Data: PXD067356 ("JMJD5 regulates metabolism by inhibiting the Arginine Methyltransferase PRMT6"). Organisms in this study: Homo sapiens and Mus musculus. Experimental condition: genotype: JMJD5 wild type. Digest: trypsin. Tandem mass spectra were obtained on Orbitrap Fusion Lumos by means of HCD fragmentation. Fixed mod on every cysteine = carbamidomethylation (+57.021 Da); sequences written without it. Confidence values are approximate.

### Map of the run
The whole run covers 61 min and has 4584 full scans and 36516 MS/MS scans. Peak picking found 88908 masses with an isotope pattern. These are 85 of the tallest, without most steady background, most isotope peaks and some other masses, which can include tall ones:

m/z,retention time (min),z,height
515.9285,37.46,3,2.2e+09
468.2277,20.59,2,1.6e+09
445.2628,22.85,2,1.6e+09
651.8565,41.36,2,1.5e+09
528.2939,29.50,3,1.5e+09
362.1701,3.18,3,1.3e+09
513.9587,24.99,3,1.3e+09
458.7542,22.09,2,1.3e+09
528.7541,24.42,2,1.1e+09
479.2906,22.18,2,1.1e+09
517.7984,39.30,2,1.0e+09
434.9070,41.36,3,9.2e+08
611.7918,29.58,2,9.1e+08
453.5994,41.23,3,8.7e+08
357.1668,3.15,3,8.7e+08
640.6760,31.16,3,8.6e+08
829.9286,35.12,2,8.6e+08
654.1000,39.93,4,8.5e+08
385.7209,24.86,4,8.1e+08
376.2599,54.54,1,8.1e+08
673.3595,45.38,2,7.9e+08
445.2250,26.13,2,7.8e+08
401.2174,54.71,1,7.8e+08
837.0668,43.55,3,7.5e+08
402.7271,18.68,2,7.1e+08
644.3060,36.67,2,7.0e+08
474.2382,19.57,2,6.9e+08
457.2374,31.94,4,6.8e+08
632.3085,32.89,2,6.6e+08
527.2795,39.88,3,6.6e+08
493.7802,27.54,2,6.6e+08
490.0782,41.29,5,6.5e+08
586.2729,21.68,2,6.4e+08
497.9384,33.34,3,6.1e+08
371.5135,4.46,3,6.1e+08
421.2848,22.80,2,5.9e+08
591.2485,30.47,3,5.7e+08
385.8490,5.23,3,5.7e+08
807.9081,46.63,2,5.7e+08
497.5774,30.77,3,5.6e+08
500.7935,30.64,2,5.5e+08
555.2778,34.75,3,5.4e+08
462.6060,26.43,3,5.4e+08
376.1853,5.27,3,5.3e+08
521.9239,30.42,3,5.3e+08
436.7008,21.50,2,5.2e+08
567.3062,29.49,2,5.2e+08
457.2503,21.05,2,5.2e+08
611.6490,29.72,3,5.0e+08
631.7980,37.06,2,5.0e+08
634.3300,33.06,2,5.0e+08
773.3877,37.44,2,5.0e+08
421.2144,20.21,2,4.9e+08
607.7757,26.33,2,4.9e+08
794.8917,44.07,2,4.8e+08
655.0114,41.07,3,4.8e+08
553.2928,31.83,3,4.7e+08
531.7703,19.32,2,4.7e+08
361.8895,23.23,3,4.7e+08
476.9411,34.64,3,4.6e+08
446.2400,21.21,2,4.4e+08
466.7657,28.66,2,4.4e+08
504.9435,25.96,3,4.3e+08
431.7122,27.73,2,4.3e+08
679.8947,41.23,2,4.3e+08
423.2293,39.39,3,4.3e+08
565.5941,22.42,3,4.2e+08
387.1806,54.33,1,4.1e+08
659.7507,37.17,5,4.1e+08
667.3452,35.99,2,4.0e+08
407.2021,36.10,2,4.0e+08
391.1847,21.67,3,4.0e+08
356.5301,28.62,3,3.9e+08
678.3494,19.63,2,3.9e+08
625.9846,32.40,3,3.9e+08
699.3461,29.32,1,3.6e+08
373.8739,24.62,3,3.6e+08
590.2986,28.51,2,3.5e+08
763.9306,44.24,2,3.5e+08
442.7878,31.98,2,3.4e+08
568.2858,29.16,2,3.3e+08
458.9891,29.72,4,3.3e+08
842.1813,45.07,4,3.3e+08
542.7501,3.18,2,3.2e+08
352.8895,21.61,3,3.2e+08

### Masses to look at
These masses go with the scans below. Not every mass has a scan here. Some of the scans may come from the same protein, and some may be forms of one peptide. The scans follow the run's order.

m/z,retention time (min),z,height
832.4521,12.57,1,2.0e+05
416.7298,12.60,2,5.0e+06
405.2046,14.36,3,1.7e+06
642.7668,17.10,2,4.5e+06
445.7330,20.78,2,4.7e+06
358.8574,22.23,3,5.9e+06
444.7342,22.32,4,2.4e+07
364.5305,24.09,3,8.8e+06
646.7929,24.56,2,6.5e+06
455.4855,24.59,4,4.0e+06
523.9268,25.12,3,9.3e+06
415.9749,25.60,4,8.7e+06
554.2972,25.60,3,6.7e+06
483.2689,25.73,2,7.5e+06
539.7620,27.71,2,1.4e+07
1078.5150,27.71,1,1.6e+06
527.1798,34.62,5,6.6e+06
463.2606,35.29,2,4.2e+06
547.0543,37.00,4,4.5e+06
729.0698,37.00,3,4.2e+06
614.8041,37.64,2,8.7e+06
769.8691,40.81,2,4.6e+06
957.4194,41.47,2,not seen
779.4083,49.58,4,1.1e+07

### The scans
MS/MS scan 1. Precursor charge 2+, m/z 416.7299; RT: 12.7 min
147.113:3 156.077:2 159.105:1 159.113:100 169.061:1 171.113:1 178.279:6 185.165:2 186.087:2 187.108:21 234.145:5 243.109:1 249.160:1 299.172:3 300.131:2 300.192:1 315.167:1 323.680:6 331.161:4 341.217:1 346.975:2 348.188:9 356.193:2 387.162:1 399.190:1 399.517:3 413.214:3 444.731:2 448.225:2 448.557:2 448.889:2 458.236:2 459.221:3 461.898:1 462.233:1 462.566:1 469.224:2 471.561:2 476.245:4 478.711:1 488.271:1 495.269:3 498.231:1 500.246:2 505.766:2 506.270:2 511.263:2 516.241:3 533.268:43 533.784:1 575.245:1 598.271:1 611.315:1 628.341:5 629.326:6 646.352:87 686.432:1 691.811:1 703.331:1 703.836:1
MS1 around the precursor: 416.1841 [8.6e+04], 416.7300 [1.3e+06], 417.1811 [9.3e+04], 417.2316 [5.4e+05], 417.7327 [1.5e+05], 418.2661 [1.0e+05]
Match: SVLGQNSK, probability 0.99
From: Outer kinetochore KNL1 complex subunit KNL1 (KNL1, Q8NG31)
Assignments:
147.113 3 y1
156.077 2 none
159.105 1 none
159.113 100 a2
169.061 1 none
171.113 1 int LG
178.279 6 none
185.165 2 none
186.087 2 int GQ
187.108 21 b2
234.145 5 y2
243.109 1 int QN
249.160 1 none
299.172 3 int LGQ
300.131 2 int GQN
300.192 1 b3
315.167 1 y6-NH3^2
323.680 6 y6^2
331.161 4 y3-NH3
341.217 1 none
346.975 2 none
348.188 9 y3
356.193 2 none
387.162 1 int GQNS
399.190 1 none
399.517 3 none
413.214 3 int LGQN
444.731 2 none
448.225 2 none
448.557 2 none
448.889 2 none
458.236 2 y4-H2O
459.221 3 y4-NH3
461.898 1 none
462.233 1 none
462.566 1 none
469.224 2 none
471.561 2 none
476.245 4 y4
478.711 1 none
488.271 1 none
495.269 3 none
498.231 1 none
500.246 2 none
505.766 2 none
506.270 2 none
511.263 2 none
516.241 3 y5-NH3
533.268 43 y5
533.784 1 none
575.245 1 none
598.271 1 none
611.315 1 none
628.341 5 y6-H2O
629.326 6 y6-NH3
646.352 87 y6
686.432 1 none
691.811 1 none
703.331 1 none
703.836 1 none

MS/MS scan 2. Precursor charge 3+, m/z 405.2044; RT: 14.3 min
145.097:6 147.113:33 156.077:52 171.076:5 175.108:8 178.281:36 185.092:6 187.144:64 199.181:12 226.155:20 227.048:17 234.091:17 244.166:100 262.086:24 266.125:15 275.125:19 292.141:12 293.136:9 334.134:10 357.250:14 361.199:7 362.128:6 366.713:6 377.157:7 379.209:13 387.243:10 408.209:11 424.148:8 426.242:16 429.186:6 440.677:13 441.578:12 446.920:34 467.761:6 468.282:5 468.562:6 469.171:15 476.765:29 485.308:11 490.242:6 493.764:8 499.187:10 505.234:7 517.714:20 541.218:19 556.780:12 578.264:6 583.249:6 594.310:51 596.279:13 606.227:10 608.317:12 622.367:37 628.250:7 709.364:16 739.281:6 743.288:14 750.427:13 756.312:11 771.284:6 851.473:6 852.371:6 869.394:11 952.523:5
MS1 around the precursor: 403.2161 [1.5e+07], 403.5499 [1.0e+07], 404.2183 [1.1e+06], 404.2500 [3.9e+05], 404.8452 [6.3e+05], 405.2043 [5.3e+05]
Match: TCTTQHQLPK, probability 0.99
From: Outer kinetochore KNL1 complex subunit KNL1 (KNL1, Q8NG31)
Assignments:
145.097 6 none
147.113 33 y1
156.077 52 none
171.076 5 none
175.108 8 none
178.281 36 none
185.092 6 none
187.144 64 none
199.181 12 none
226.155 20 y2-H2O
227.048 17 none
234.091 17 a2
244.166 100 y2
262.086 24 b2
266.125 15 none
275.125 19 none
292.141 12 none
293.136 9 none
334.134 10 none
357.250 14 y3
361.199 7 none
362.128 6 none
366.713 6 none
377.157 7 none
379.209 13 int HQL
387.243 10 none
408.209 11 none
424.148 8 none
426.242 16 y7^2
429.186 6 b7^2
440.677 13 none
441.578 12 none
446.920 34 none
467.761 6 y8-H2O^2
468.282 5 y4-NH3
468.562 6 none
469.171 15 none
476.765 29 y8^2
485.308 11 y4
490.242 6 none
493.764 8 none
499.187 10 none
505.234 7 none
517.714 20 none
541.218 19 none
556.780 12 y9^2
578.264 6 none
583.249 6 none
594.310 51 none
596.279 13 none
606.227 10 none
608.317 12 none
622.367 37 y5
628.250 7 none
709.364 16 none
739.281 6 none
743.288 14 none
750.427 13 y6
756.312 11 none
771.284 6 none
851.473 6 y7
852.371 6 none
869.394 11 none
952.523 5 y8

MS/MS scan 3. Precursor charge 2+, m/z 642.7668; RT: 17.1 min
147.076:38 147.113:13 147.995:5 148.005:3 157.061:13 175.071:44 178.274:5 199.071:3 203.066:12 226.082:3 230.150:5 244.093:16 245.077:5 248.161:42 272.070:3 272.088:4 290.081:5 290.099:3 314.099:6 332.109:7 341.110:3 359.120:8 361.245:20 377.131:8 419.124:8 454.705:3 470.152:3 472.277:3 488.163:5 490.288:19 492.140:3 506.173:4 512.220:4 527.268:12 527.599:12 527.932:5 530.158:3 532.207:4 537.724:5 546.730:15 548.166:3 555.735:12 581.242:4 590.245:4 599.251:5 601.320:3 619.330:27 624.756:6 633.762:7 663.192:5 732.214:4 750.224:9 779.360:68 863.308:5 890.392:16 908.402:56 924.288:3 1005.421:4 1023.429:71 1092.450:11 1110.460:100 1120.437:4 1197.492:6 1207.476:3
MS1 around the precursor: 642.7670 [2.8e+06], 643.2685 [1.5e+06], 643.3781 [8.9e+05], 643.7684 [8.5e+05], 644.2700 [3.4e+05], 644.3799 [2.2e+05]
Match: SSSDECEEITK, probability 0.99
From: Outer kinetochore KNL1 complex subunit KNL1 (KNL1, Q8NG31)
Assignments:
147.076 38 a2
147.113 13 y1
147.995 5 none
148.005 3 none
157.061 13 b2-H2O
175.071 44 b2
178.274 5 none
199.071 3 none
203.066 12 int SD
226.082 3 none
230.150 5 y2-H2O
244.093 16 b3-H2O
245.077 5 int DE
248.161 42 y2
272.070 3 int EC-H2O
272.088 4 int SSD-H2O
290.081 5 int EC
290.099 3 int SSD
314.099 6 int SDE-H2O
332.109 7 int SDE
341.110 3 none
359.120 8 b4-H2O
361.245 20 y3
377.131 8 b4
419.124 8 int ECE
454.705 3 y7^2
470.152 3 none
472.277 3 y4-H2O
488.163 5 b5-H2O
490.288 19 y4
492.140 3 int SDEC
506.173 4 b5
512.220 4 y8^2
527.268 12 none
527.599 12 none
527.932 5 none
530.158 3 none
532.207 4 int CEEI
537.724 5 none
546.730 15 y9-H2O^2
548.166 3 int ECEE
555.735 12 y9^2
581.242 4 none
590.245 4 y10-H2O^2
599.251 5 y10^2
601.320 3 y5-H2O
619.330 27 y5
624.756 6 none
633.762 7 precursor-H2O^2
663.192 5 none
732.214 4 none
750.224 9 none
779.360 68 y6
863.308 5 none
890.392 16 y7-H2O
908.402 56 y7
924.288 3 b8
1005.421 4 y8-H2O
1023.429 71 y8
1092.450 11 y9-H2O
1110.460 100 y9
1120.437 4 none
1197.492 6 y10
1207.476 3 none

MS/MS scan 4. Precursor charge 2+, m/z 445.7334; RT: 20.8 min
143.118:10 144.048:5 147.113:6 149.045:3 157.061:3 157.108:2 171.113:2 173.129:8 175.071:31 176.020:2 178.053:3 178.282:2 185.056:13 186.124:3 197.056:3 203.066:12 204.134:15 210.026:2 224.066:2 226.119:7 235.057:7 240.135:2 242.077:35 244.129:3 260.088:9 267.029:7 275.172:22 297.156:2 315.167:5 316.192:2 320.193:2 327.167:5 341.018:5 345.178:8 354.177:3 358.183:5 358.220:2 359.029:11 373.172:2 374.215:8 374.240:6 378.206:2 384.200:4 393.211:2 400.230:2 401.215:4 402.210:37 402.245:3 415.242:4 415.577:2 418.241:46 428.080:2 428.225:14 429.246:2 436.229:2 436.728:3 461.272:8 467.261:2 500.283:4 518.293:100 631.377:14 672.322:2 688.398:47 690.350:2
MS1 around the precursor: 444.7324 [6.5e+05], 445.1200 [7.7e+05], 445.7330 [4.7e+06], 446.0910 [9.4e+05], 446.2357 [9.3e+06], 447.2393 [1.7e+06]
Match: DSGIGSVAGK, probability 0.99
From: Outer kinetochore KNL1 complex subunit KNL1 (KNL1, Q8NG31)
Assignments:
143.118 10 int GI-CO
144.048 5 none
147.113 6 y1
149.045 3 none
157.061 3 none
157.108 2 none
171.113 2 int GI
173.129 8 none
175.071 31 a2
176.020 2 none
178.053 3 none
178.282 2 none
185.056 13 b2-H2O
186.124 3 y2-H2O
197.056 3 none
203.066 12 b2
204.134 15 y2
210.026 2 none
224.066 2 none
226.119 7 int GSV-H2O
235.057 7 none
240.135 2 none
242.077 35 b3-H2O
244.129 3 int GSV
260.088 9 b3
267.029 7 none
275.172 22 y3
297.156 2 none
315.167 5 int SGIG
316.192 2 y7^2
320.193 2 none
327.167 5 none
341.018 5 none
345.178 8 a4
354.177 3 none
358.183 5 none
358.220 2 none
359.029 11 none
373.172 2 b4
374.215 8 none
374.240 6 y4
378.206 2 none
384.200 4 none
393.211 2 none
400.230 2 none
401.215 4 none
402.210 37 none
402.245 3 none
415.242 4 none
415.577 2 none
418.241 46 none
428.080 2 none
428.225 14 none
429.246 2 none
436.229 2 none
436.728 3 precursor-H2O^2
461.272 8 y5
467.261 2 none
500.283 4 y6-H2O
518.293 100 y6
631.377 14 y7
672.322 2 none
688.398 47 y8
690.350 2 none

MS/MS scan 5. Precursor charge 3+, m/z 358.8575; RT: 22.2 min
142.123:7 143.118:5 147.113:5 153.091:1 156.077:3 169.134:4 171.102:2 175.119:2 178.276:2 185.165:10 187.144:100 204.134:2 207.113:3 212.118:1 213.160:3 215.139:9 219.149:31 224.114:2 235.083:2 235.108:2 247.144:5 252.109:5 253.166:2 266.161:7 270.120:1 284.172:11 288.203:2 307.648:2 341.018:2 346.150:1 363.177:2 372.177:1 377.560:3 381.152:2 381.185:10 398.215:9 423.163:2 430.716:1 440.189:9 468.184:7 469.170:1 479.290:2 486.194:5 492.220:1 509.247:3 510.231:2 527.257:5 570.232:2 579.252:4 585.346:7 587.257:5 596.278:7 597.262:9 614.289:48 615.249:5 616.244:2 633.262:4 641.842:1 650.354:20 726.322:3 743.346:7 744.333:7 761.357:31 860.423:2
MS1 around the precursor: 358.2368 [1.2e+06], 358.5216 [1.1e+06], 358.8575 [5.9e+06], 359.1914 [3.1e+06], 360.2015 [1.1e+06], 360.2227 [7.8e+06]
Match: TIVFSENHK, probability 0.99
From: Outer kinetochore KNL1 complex subunit KNL1 (KNL1, Q8NG31)
Assignments:
142.123 7 none
143.118 5 none
147.113 5 y1
153.091 1 none
156.077 3 none
169.134 4 none
171.102 2 none
175.119 2 none
178.276 2 none
185.165 10 int IV-CO
187.144 100 a2
204.134 2 none
207.113 3 int FS-CO
212.118 1 none
213.160 3 int IV
215.139 9 b2
219.149 31 int VF-CO
224.114 2 int NH-CO
235.083 2 none
235.108 2 int FS
247.144 5 int VF
252.109 5 int NH
253.166 2 none
266.161 7 y2-H2O
270.120 1 none
284.172 11 y2
288.203 2 none
307.648 2 y5^2
341.018 2 none
346.150 1 none
363.177 2 none
372.177 1 y6-H2O^2
377.560 3 none
381.152 2 int ENH
381.185 10 y6^2
398.215 9 y3
423.163 2 none
430.716 1 y7^2
440.189 9 none
468.184 7 int SENH
469.170 1 none
479.290 2 none
486.194 5 none
492.220 1 none
509.247 3 y4-H2O
510.231 2 y4-NH3
527.257 5 y4
570.232 2 none
579.252 4 none
585.346 7 none
587.257 5 none
596.278 7 y5-H2O
597.262 9 y5-NH3
614.289 48 y5
615.249 5 none
616.244 2 none
633.262 4 none
641.842 1 none
650.354 20 none
726.322 3 none
743.346 7 y6-H2O
744.333 7 y6-NH3
761.357 31 y6
860.423 2 y7

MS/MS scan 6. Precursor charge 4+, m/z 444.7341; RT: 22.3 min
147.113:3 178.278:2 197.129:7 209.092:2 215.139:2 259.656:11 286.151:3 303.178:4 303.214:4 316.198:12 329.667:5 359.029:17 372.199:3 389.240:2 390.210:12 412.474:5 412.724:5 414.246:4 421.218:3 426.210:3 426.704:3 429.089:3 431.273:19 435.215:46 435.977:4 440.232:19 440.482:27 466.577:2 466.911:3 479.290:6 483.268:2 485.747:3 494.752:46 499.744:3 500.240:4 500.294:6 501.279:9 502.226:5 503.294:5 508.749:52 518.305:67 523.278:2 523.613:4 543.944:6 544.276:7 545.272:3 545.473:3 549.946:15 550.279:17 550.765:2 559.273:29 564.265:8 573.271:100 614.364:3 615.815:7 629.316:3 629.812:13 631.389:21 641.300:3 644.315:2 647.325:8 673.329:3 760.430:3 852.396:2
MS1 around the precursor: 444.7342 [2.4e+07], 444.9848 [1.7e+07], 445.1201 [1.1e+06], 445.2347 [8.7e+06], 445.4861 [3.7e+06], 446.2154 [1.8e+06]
Match: ERTDRPNFELSQRK, probability 0.99
From: Outer kinetochore KNL1 complex subunit KNL1 (KNL1, Q8NG31)
Assignments:
147.113 3 y1
178.278 2 none
197.129 7 none
209.092 2 none
215.139 2 none
259.656 11 y4^2
286.151 3 b2
303.178 4 none
303.214 4 y2
316.198 12 y5^2
329.667 5 b5^2
359.029 17 none
372.199 3 int SQR
389.240 2 none
390.210 12 none
412.474 5 y13^4
412.724 5 y13^4 13C
414.246 4 y3-NH3
421.218 3 none
426.210 3 b7-H2O^2
426.704 3 b7-NH3^2
429.089 3 none
431.273 19 y3
435.215 46 b7^2
435.977 4 none
440.232 19 precursor-H2O^4
440.482 27 precursor-NH3^4
466.577 2 none
466.911 3 none
479.290 6 none
483.268 2 none
485.747 3 none
494.752 46 none
499.744 3 b8-H2O^2
500.240 4 b8-NH3^2
500.294 6 y4-H2O
501.279 9 y4-NH3
502.226 5 b4
503.294 5 none
508.749 52 b8^2
518.305 67 y4
523.278 2 none
523.613 4 none
543.944 6 b13^3
544.276 7 b13^3 13C
545.272 3 none
545.473 3 none
549.946 15 none
550.279 17 none
550.765 2 none
559.273 29 none
564.265 8 b9-H2O^2
573.271 100 b9^2
614.364 3 y5-NH3
615.815 7 none
629.316 3 none
629.812 13 b10^2
631.389 21 y5
641.300 3 b5-NH3
644.315 2 none
647.325 8 none
673.329 3 b11^2
760.430 3 y6
852.396 2 b7-NH3

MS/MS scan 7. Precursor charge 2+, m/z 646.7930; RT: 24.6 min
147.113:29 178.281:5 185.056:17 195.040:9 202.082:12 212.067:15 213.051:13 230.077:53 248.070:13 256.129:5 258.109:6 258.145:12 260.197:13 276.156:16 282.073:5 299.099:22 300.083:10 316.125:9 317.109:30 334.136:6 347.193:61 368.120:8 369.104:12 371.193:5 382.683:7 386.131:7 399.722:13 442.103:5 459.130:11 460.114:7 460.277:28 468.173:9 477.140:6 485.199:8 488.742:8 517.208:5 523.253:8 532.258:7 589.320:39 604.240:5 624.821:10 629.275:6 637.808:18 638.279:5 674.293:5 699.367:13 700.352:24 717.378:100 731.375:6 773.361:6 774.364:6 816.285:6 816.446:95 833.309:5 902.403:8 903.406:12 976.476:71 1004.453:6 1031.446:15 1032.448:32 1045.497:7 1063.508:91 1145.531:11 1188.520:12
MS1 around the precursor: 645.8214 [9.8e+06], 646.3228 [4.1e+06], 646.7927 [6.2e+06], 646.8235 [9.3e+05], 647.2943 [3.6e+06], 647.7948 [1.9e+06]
Match: DNSCVQEIAEK, probability 0.99
From: Outer kinetochore KNL1 complex subunit KNL1 (KNL1, Q8NG31)
Assignments:
147.113 29 y1
178.281 5 none
185.056 17 none
195.040 9 none
202.082 12 a2
212.067 15 b2-H2O
213.051 13 b2-NH3
230.077 53 b2
248.070 13 int SC
256.129 5 none
258.109 6 int QE
258.145 12 y2-H2O
260.197 13 none
276.156 16 y2
282.073 5 none
299.099 22 b3-H2O
300.083 10 b3-NH3
316.125 9 none
317.109 30 b3
334.136 6 none
347.193 61 y3
368.120 8 none
369.104 12 none
371.193 5 int QEI
382.683 7 none
386.131 7 none
399.722 13 y7-H2O^2
442.103 5 none
459.130 11 b4-H2O
460.114 7 b4-NH3
460.277 28 y4
468.173 9 none
477.140 6 b4
485.199 8 none
488.742 8 y8^2
517.208 5 int CVQE
523.253 8 y9-H2O^2
532.258 7 y9^2
589.320 39 y5
604.240 5 none
624.821 10 none
629.275 6 none
637.808 18 none
638.279 5 precursor-NH3^2
674.293 5 none
699.367 13 y6-H2O
700.352 24 y6-NH3
717.378 100 y6
731.375 6 none
773.361 6 none
774.364 6 none
816.285 6 b7-NH3
816.446 95 y7
833.309 5 b7
902.403 8 none
903.406 12 none
976.476 71 y8
1004.453 6 none
1031.446 15 none
1032.448 32 none
1045.497 7 y9-H2O
1063.508 91 y9
1145.531 11 none
1188.520 12 none

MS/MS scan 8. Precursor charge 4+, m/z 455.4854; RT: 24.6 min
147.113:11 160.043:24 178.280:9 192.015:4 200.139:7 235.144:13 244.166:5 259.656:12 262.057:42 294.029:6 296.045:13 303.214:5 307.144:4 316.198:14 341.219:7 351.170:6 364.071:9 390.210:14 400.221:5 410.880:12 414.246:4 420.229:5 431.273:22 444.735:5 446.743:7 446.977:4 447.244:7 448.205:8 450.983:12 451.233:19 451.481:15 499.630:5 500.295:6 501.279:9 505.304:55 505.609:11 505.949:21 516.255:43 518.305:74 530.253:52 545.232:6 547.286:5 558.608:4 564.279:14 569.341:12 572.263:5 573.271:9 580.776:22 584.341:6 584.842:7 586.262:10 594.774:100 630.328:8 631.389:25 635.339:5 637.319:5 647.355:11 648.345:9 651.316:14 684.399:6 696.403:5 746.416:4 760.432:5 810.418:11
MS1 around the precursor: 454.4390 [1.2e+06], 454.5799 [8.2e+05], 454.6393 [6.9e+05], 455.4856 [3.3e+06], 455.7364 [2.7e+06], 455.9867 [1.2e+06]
Compared with scan 6, this peptide measures about 43.01 Da heavier. Recurring here: scan 6's y1, y2, y3, y4, y4^2, y5, y5^2 and y6. Moved by the same mass, divided by the ion's charge: scan 6's b4 to 545.232, b5^2 to 351.170, b8^2 to 530.253, b9^2 to 594.774, b10^2 to 651.316.
Match: (carb)-ERTDRPNFELSQRK, probability 0.85
From: Outer kinetochore KNL1 complex subunit KNL1 (KNL1, Q8NG31)
Assignments:
147.113 11 y1
160.043 24 none
178.280 9 none
192.015 4 none
200.139 7 none
235.144 13 none
244.166 5 none
259.656 12 y4^2
262.057 42 none
294.029 6 none
296.045 13 none
303.214 5 y2
307.144 4 none
316.198 14 y5^2
341.219 7 none
351.170 6 b5^2
364.071 9 none
390.210 14 none
400.221 5 none
410.880 12 none
414.246 4 y3-NH3
420.229 5 none
431.273 22 y3
444.735 5 none
446.743 7 none
446.977 4 none
447.244 7 none
448.205 8 b7-NH3^2
450.983 12 precursor-H2O^4
451.233 19 precursor-NH3^4
451.481 15 precursor-NH3^4 13C
499.630 5 none
500.295 6 y4-H2O
501.279 9 y4-NH3
505.304 55 none
505.609 11 none
505.949 21 none
516.255 43 none
518.305 74 y4
530.253 52 b8^2
545.232 6 b4
547.286 5 none
558.608 4 none
564.279 14 none
569.341 12 none
572.263 5 none
573.271 9 none
580.776 22 none
584.341 6 none
584.842 7 none
586.262 10 b9-NH3^2
594.774 100 b9^2
630.328 8 none
631.389 25 y5
635.339 5 none
637.319 5 none
647.355 11 none
648.345 9 none
651.316 14 b10^2
684.399 6 none
696.403 5 none
746.416 4 none
760.432 5 y6
810.418 11 none

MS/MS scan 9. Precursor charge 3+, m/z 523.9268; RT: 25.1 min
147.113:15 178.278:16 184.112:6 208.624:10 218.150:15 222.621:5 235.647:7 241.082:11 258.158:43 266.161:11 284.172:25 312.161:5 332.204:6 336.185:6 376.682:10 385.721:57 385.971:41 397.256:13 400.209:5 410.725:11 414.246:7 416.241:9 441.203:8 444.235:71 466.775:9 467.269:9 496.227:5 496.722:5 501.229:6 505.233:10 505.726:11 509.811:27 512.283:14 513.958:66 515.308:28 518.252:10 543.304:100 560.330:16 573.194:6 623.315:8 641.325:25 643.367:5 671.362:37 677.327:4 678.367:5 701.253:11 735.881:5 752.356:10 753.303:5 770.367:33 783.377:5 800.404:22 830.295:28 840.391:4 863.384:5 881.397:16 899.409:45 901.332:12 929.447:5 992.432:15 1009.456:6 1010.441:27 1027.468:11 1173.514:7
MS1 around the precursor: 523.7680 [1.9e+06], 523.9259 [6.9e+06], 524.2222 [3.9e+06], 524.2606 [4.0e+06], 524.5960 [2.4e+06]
Match: RTWVQEEEDIHK, probability 0.99
From: Outer kinetochore KNL1 complex subunit KNL1 (KNL1, Q8NG31)
Assignments:
147.113 15 y1
178.278 16 none
184.112 6 none
208.624 10 none
218.150 15 none
222.621 5 b3^2
235.647 7 none
241.082 11 none
258.158 43 b2
266.161 11 y2-H2O
284.172 25 y2
312.161 5 y5-H2O^2
332.204 6 none
336.185 6 b5^2
376.682 10 y6-H2O^2
385.721 57 none
385.971 41 none
397.256 13 y3
400.209 5 none
410.725 11 none
414.246 7 none
416.241 9 a3
441.203 8 y7-H2O^2
444.235 71 b3
466.775 9 none
467.269 9 none
496.227 5 none
496.722 5 none
501.229 6 none
505.233 10 y8-H2O^2
505.726 11 y8-NH3^2
509.811 27 none
512.283 14 y4
513.958 66 none
515.308 28 a4
518.252 10 precursor-NH3^3
543.304 100 b4
560.330 16 none
573.194 6 none
623.315 8 y5-H2O
641.325 25 y5
643.367 5 a5
671.362 37 b5
677.327 4 none
678.367 5 none
701.253 11 none
735.881 5 none
752.356 10 y6-H2O
753.303 5 none
770.367 33 y6
783.377 5 b6-NH3
800.404 22 b6
830.295 28 none
840.391 4 none
863.384 5 none
881.397 16 y7-H2O
899.409 45 y7
901.332 12 none
929.447 5 b7
992.432 15 none
1009.456 6 y8-H2O
1010.441 27 y8-NH3
1027.468 11 y8
1173.514 7 b9

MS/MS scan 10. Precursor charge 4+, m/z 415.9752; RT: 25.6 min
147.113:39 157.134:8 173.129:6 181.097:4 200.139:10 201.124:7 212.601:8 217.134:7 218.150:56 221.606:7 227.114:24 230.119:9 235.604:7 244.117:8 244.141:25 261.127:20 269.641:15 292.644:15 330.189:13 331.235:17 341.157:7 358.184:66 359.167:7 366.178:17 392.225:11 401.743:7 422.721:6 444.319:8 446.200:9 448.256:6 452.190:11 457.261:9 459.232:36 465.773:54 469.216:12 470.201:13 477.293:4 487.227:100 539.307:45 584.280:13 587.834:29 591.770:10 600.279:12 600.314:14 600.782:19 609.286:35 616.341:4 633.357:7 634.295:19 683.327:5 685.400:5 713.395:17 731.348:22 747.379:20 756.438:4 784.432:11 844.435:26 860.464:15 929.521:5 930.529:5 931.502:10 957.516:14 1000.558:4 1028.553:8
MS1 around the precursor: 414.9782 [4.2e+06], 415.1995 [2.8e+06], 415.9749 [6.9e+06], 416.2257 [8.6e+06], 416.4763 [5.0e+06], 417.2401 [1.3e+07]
Match: SRNEPFQRSDIIAK, probability 0.99
From: Outer kinetochore KNL1 complex subunit KNL1 (KNL1, Q8NG31)
Assignments:
147.113 39 y1
157.134 8 none
173.129 6 none
181.097 4 none
200.139 10 y2-H2O
201.124 7 y2-NH3
212.601 8 none
217.134 7 none
218.150 56 y2
221.606 7 none
227.114 24 b2-NH3
230.119 9 none
235.604 7 b4-NH3^2
244.117 8 b4^2
244.141 25 b2
261.127 20 none
269.641 15 none
292.644 15 b5^2
330.189 13 a3
331.235 17 y3
341.157 7 b3-NH3
358.184 66 b3
359.167 7 int RSD
366.178 17 b6^2
392.225 11 y10^3
401.743 7 y7^2
422.721 6 none
444.319 8 y4
446.200 9 none
448.256 6 none
452.190 11 none
457.261 9 y8-NH3^2
459.232 36 a4
465.773 54 y8^2
469.216 12 b4-H2O
470.201 13 b4-NH3
477.293 4 none
487.227 100 b4
539.307 45 y9^2
584.280 13 b5
587.834 29 y10^2
591.770 10 none
600.279 12 b10-H2O^2
600.314 14 none
600.782 19 none
609.286 35 b10^2
616.341 4 none
633.357 7 none
634.295 19 none
683.327 5 none
685.400 5 none
713.395 17 none
731.348 22 b6
747.379 20 none
756.438 4 none
784.432 11 none
844.435 26 none
860.464 15 none
929.521 5 none
930.529 5 none
931.502 10 none
957.516 14 none
1000.558 4 none
1028.553 8 none

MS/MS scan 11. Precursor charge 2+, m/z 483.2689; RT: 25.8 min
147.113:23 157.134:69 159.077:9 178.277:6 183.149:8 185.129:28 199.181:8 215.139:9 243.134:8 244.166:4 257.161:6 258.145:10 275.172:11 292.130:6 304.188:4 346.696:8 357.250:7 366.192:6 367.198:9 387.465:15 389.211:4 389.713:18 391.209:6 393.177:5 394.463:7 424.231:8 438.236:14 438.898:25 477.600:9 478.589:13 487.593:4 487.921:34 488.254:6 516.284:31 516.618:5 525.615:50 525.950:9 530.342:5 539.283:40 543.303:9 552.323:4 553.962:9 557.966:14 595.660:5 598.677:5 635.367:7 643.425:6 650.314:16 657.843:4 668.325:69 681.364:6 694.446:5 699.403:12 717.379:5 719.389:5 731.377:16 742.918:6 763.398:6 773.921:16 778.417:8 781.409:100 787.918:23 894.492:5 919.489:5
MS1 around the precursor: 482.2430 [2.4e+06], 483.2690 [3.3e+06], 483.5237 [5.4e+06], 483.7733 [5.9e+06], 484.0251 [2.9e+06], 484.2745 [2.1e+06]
Match: ALIETYQK, probability 0.99
From: Outer kinetochore KNL1 complex subunit KNL1 (KNL1, Q8NG31)
Assignments:
147.113 23 y1
157.134 69 a2
159.077 9 none
178.277 6 none
183.149 8 none
185.129 28 b2
199.181 8 none
215.139 9 int IE-CO
243.134 8 int IE
244.166 4 none
257.161 6 y2-H2O
258.145 10 y2-NH3
275.172 11 y2
292.130 6 int YQ
304.188 4 none
346.696 8 none
357.250 7 none
366.192 6 none
367.198 9 none
387.465 15 none
389.211 4 none
389.713 18 none
391.209 6 y6^2
393.177 5 int TYQ
394.463 7 none
424.231 8 none
438.236 14 y3
438.898 25 none
477.600 9 none
478.589 13 none
487.593 4 none
487.921 34 none
488.254 6 none
516.284 31 none
516.618 5 none
525.615 50 none
525.950 9 none
530.342 5 none
539.283 40 y4
543.303 9 none
552.323 4 none
553.962 9 none
557.966 14 none
595.660 5 none
598.677 5 none
635.367 7 none
643.425 6 none
650.314 16 y5-H2O
657.843 4 none
668.325 69 y5
681.364 6 none
694.446 5 none
699.403 12 none
717.379 5 none
719.389 5 none
731.377 16 none
742.918 6 none
763.398 6 y6-H2O
773.921 16 none
778.417 8 none
781.409 100 y6
787.918 23 none
894.492 5 y7
919.489 5 none

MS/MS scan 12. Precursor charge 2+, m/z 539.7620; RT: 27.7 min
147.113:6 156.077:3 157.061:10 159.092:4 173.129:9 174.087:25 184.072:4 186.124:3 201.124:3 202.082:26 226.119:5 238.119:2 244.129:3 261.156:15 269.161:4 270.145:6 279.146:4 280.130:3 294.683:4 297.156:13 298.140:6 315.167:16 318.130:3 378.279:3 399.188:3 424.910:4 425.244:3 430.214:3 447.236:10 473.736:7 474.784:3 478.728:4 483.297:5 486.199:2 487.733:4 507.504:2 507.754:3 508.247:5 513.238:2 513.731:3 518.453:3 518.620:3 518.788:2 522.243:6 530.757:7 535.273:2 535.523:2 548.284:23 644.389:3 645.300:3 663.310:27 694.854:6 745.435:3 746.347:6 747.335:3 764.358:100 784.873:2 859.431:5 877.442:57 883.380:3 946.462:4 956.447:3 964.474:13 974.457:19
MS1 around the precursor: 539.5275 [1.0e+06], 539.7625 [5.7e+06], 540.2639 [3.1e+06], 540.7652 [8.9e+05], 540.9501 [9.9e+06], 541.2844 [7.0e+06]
Match: NSLTDTWNK, probability 0.99
From: Outer kinetochore KNL1 complex subunit KNL1 (KNL1, Q8NG31)
Assignments:
147.113 6 y1
156.077 3 none
157.061 10 none
159.092 4 imm(W)
173.129 9 int SL-CO
174.087 25 a2
184.072 4 b2-H2O
186.124 3 none
201.124 3 int SL
202.082 26 b2
226.119 5 none
238.119 2 none
244.129 3 y2-NH3
261.156 15 y2
269.161 4 none
270.145 6 none
279.146 4 none
280.130 3 none
294.683 4 none
297.156 13 b3-H2O
298.140 6 b3-NH3
315.167 16 b3
318.130 3 int TDT
378.279 3 none
399.188 3 b4-NH3
424.910 4 none
425.244 3 none
430.214 3 y3-NH3
447.236 10 y3
473.736 7 y8-H2O^2
474.784 3 none
478.728 4 none
483.297 5 none
486.199 2 none
487.733 4 none
507.504 2 none
507.754 3 none
508.247 5 none
513.238 2 none
513.731 3 none
518.453 3 none
518.620 3 none
518.788 2 none
522.243 6 none
530.757 7 precursor-H2O^2
535.273 2 none
535.523 2 none
548.284 23 y4
644.389 3 none
645.300 3 y5-H2O
663.310 27 y5
694.854 6 none
745.435 3 none
746.347 6 y6-H2O
747.335 3 y6-NH3
764.358 100 y6
784.873 2 none
859.431 5 y7-H2O
877.442 57 y7
883.380 3 none
946.462 4 y8-H2O
956.447 3 none
964.474 13 y8
974.457 19 none

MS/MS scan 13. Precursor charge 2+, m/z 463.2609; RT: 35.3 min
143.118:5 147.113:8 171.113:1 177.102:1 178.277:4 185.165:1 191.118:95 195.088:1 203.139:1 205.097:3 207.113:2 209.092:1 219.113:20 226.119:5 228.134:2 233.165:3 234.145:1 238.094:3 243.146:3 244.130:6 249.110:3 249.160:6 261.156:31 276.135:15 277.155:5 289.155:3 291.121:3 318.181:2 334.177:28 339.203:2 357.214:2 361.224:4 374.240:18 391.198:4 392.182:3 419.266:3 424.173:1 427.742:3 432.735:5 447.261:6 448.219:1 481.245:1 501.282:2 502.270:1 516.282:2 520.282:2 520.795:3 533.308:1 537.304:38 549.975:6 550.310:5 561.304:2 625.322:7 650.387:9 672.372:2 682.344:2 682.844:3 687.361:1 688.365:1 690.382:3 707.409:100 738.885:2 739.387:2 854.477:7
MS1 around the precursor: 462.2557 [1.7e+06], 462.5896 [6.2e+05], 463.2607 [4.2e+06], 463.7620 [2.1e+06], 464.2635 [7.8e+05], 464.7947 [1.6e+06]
Match: AFGIYLNK, probability 0.99
From: Outer kinetochore KNL1 complex subunit KNL1 (KNL1, Q8NG31)
Assignments:
143.118 5 int GI-CO
147.113 8 y1
171.113 1 int GI
177.102 1 int FG-CO
178.277 4 none
185.165 1 none
191.118 95 a2
195.088 1 none
203.139 1 none
205.097 3 int FG
207.113 2 none
209.092 1 none
219.113 20 b2
226.119 5 none
228.134 2 int LN
233.165 3 none
234.145 1 none
238.094 3 none
243.146 3 y2-H2O
244.130 6 y2-NH3
249.110 3 none
249.160 6 int IY-CO
261.156 31 y2
276.135 15 b3
277.155 5 int IY
289.155 3 none
291.121 3 none
318.181 2 int FGI
334.177 28 int GIY
339.203 2 none
357.214 2 y3-NH3
361.224 4 none
374.240 18 y3
391.198 4 int YLN
392.182 3 none
419.266 3 none
424.173 1 none
427.742 3 y7^2
432.735 5 none
447.261 6 int GIYL
448.219 1 none
481.245 1 int FGIY
501.282 2 none
502.270 1 none
516.282 2 none
520.282 2 y4-NH3
520.795 3 none
533.308 1 none
537.304 38 y4
549.975 6 none
550.310 5 none
561.304 2 none
625.322 7 none
650.387 9 y5
672.372 2 none
682.344 2 none
682.844 3 none
687.361 1 none
688.365 1 none
690.382 3 y6-NH3
707.409 100 y6
738.885 2 none
739.387 2 none
854.477 7 y7

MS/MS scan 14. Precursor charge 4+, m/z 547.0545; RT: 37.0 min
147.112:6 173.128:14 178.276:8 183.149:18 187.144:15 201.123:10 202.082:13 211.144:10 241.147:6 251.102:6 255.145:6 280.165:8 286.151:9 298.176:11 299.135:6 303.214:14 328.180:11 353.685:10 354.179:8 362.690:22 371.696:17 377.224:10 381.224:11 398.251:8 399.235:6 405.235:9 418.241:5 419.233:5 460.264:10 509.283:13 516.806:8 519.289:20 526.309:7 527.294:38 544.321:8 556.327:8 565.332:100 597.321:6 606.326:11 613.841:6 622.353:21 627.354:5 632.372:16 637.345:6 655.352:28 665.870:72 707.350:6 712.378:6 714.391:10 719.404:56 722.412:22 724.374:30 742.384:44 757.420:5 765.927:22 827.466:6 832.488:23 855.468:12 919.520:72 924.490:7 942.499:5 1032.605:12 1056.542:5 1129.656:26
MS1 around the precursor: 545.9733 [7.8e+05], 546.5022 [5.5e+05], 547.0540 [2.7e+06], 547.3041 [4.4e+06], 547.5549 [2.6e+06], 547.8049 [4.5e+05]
Match: ERIQQSLSNPLSISLTDRK, probability 0.99
From: Outer kinetochore KNL1 complex subunit KNL1 (KNL1, Q8NG31)
Assignments:
147.112 6 y1
173.128 14 int SL-CO
178.276 8 none
183.149 18 int PL-CO
187.144 15 none
201.123 10 int SL
202.082 13 int SN
211.144 10 int PL
241.147 6 none
251.102 6 none
255.145 6 b4-H2O^2
280.165 8 int PLS-H2O
286.151 9 b2
298.176 11 int PLS
299.135 6 int SNP
303.214 14 y2
328.180 11 b5^2
353.685 10 none
354.179 8 none
362.690 22 b6-H2O^2
371.696 17 b6^2
377.224 10 y10^3
381.224 11 b3-H2O
398.251 8 int RIQ
399.235 6 b3
405.235 9 none
418.241 5 y3
419.233 5 b7-H2O^2
460.264 10 y8^2
509.283 13 b4-H2O
516.806 8 y9^2
519.289 20 y4
526.309 7 int RIQQ
527.294 38 b4
544.321 8 none
556.327 8 y10-H2O^2
565.332 100 y10^2
597.321 6 none
606.326 11 none
613.841 6 y11-NH3^2
622.353 21 y11^2
627.354 5 a5
632.372 16 y5
637.345 6 b5-H2O
655.352 28 b5
665.870 72 y12^2
707.350 6 none
712.378 6 none
714.391 10 a6
719.404 56 y6
722.412 22 y13^2
724.374 30 b6-H2O
742.384 44 b6
757.420 5 y14-NH3^2
765.927 22 y14^2
827.466 6 none
832.488 23 y7
855.468 12 b7
919.520 72 y8
924.490 7 b8-H2O
942.499 5 b8
1032.605 12 y9
1056.542 5 b9
1129.656 26 y10

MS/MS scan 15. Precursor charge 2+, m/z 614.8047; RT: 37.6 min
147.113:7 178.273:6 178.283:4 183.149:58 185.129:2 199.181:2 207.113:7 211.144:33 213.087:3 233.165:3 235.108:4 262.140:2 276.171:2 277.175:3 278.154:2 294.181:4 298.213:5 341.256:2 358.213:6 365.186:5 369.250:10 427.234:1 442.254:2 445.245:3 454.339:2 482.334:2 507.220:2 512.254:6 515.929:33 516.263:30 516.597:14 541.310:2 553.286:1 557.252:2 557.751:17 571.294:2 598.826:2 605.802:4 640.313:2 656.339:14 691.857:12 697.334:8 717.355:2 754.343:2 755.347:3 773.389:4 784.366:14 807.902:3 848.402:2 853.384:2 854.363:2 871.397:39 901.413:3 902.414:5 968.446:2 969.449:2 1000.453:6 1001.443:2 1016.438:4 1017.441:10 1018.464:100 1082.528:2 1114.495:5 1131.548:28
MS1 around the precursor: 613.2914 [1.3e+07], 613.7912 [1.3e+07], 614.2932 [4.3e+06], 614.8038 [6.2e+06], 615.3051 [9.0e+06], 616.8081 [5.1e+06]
Match: PLFSSGQFSMK, probability 0.99
From: Outer kinetochore KNL1 complex subunit KNL1 (KNL1, Q8NG31)
Assignments:
147.113 7 y1
178.273 6 none
178.283 4 none
183.149 58 a2
185.129 2 none
199.181 2 none
207.113 7 int FS-CO
211.144 33 b2
213.087 3 none
233.165 3 none
235.108 4 int FS
262.140 2 none
276.171 2 none
277.175 3 none
278.154 2 y2
294.181 4 none
298.213 5 none
341.256 2 none
358.213 6 b3
365.186 5 y3
369.250 10 none
427.234 1 b4-H2O
442.254 2 none
445.245 3 b4
454.339 2 none
482.334 2 none
507.220 2 none
512.254 6 y4
515.929 33 none
516.263 30 none
516.597 14 none
541.310 2 none
553.286 1 none
557.252 2 none
557.751 17 none
571.294 2 none
598.826 2 none
605.802 4 precursor-H2O^2
640.313 2 y5
656.339 14 none
691.857 12 none
697.334 8 y6
717.355 2 b7
754.343 2 none
755.347 3 none
773.389 4 none
784.366 14 y7
807.902 3 none
848.402 2 none
853.384 2 y8-H2O
854.363 2 none
871.397 39 y8
901.413 3 none
902.414 5 none
968.446 2 none
969.449 2 none
1000.453 6 y9-H2O
1001.443 2 y9-NH3
1016.438 4 none
1017.441 10 none
1018.464 100 y9
1082.528 2 none
1114.495 5 none
1131.548 28 y10

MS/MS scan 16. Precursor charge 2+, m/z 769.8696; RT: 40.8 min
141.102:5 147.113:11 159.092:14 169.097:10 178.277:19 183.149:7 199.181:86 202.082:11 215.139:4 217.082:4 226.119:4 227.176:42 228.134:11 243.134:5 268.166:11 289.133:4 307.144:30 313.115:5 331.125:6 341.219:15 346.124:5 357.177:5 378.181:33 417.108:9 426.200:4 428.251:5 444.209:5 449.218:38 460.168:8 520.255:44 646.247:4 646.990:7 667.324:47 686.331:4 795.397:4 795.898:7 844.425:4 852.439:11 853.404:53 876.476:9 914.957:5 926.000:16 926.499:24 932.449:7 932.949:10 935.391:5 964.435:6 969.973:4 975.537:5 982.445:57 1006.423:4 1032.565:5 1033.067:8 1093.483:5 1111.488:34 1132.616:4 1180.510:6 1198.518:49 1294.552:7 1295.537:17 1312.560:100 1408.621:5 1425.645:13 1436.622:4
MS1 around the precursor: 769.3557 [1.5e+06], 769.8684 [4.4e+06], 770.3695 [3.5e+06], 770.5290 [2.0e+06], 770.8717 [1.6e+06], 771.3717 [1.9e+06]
Match: ILNSEEWFAAACK, probability 0.99
From: Outer kinetochore KNL1 complex subunit KNL1 (KNL1, Q8NG31)
Assignments:
141.102 5 none
147.113 11 y1
159.092 14 imm(W)
169.097 10 none
178.277 19 none
183.149 7 none
199.181 86 a2
202.082 11 int NS
215.139 4 none
217.082 4 int SE
226.119 4 none
227.176 42 b2
228.134 11 int LN
243.134 5 none
268.166 11 none
289.133 4 y2-H2O
307.144 30 y2
313.115 5 int NSE-H2O
331.125 6 int NSE
341.219 15 b3
346.124 5 int SEE
357.177 5 none
378.181 33 y3
417.108 9 none
426.200 4 none
428.251 5 b4
444.209 5 int LNSE
449.218 38 y4
460.168 8 int NSEE
520.255 44 y5
646.247 4 none
646.990 7 none
667.324 47 y6
686.331 4 b6
795.397 4 none
795.898 7 none
844.425 4 none
852.439 11 none
853.404 53 y7
876.476 9 none
914.957 5 none
926.000 16 none
926.499 24 none
932.449 7 none
932.949 10 none
935.391 5 none
964.435 6 y8-H2O
969.973 4 none
975.537 5 none
982.445 57 y8
1006.423 4 none
1032.565 5 none
1033.067 8 none
1093.483 5 y9-H2O
1111.488 34 y9
1132.616 4 none
1180.510 6 y10-H2O
1198.518 49 y10
1294.552 7 y11-H2O
1295.537 17 y11-NH3
1312.560 100 y11
1408.621 5 y12-NH3
1425.645 13 y12
1436.622 4 none

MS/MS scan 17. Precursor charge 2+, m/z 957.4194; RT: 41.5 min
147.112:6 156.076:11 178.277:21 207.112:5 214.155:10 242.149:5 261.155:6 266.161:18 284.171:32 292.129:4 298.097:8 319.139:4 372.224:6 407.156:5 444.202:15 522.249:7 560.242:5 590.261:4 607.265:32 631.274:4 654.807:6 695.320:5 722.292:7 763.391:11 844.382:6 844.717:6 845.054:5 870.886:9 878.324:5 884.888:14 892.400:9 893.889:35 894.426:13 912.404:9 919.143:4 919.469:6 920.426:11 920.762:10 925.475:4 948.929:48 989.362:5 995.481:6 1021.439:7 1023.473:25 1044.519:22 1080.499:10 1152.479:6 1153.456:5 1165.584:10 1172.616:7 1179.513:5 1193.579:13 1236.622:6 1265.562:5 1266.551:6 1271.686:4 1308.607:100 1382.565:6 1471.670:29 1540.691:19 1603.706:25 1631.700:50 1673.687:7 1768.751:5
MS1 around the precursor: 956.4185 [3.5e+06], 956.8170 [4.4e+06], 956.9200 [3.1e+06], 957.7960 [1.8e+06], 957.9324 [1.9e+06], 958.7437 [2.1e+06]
Match: QIYQDLFQDCHFYH, probability 0.90
From: Outer kinetochore KNL1 complex subunit KNL1 (KNL1, Q8NG31)
Assignments:
147.112 6 none
156.076 11 y1
178.277 21 none
207.112 5 none
214.155 10 a2
242.149 5 b2
261.155 6 none
266.161 18 none
284.171 32 none
292.129 4 none
298.097 8 none
319.139 4 y2
372.224 6 none
407.156 5 none
444.202 15 none
522.249 7 none
560.242 5 none
590.261 4 none
607.265 32 none
631.274 4 b5-NH3
654.807 6 none
695.320 5 none
722.292 7 none
763.391 11 none
844.382 6 none
844.717 6 none
845.054 5 none
870.886 9 none
878.324 5 y6
884.888 14 none
892.400 9 none
893.889 35 none
894.426 13 none
912.404 9 none
919.143 4 none
919.469 6 none
920.426 11 none
920.762 10 none
925.475 4 none
948.929 48 none
989.362 5 y7-NH3
995.481 6 none
1021.439 7 none
1023.473 25 none
1044.519 22 none
1080.499 10 none
1152.479 6 none
1153.456 5 y8
1165.584 10 none
1172.616 7 none
1179.513 5 none
1193.579 13 none
1236.622 6 none
1265.562 5 none
1266.551 6 none
1271.686 4 none
1308.607 100 none
1382.565 6 none
1471.670 29 none
1540.691 19 none
1603.706 25 none
1631.700 50 none
1673.687 7 none
1768.751 5 y13-NH3

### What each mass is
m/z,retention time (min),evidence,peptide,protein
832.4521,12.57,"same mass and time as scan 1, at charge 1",SVLGQNSK,KNL1
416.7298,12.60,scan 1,SVLGQNSK,KNL1
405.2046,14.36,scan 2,TCTTQHQLPK,KNL1
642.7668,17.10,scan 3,SSSDECEEITK,KNL1
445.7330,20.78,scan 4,DSGIGSVAGK,KNL1
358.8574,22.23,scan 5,TIVFSENHK,KNL1
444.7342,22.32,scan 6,ERTDRPNFELSQRK,KNL1
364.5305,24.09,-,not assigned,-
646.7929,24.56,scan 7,DNSCVQEIAEK,KNL1
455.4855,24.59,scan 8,(carb)-ERTDRPNFELSQRK,KNL1
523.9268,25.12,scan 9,RTWVQEEEDIHK,KNL1
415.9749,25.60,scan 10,SRNEPFQRSDIIAK,KNL1
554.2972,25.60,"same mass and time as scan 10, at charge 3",SRNEPFQRSDIIAK,KNL1
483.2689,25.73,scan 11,ALIETYQK,KNL1
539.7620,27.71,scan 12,NSLTDTWNK,KNL1
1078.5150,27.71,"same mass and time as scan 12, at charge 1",NSLTDTWNK,KNL1
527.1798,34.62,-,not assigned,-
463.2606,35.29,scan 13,AFGIYLNK,KNL1
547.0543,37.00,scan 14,ERIQQSLSNPLSISLTDRK,KNL1
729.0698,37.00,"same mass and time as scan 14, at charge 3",ERIQQSLSNPLSISLTDRK,KNL1
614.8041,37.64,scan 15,PLFSSGQFSMK,KNL1
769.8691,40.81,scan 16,ILNSEEWFAAACK,KNL1
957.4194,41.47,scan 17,QIYQDLFQDCHFYH,KNL1
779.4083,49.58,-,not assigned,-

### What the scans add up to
- Scans 1, 2, 3, 4, 5, 6, 7, 8, 9, 10, 11, 12, 13, 14, 15, 16 and 17: 16 peptides of Outer kinetochore KNL1 complex subunit KNL1 (KNL1, Q8NG31). These scans cover residues 571-589, 633-666, 727-737, 750-757, 994-1007, 1101-1109, 1230-1240, 1518-1530, 1719-1728, 1763-1770, 1788-1799, 1992-1999, 2215-2224 and 2329-2342 of its 2342 residues.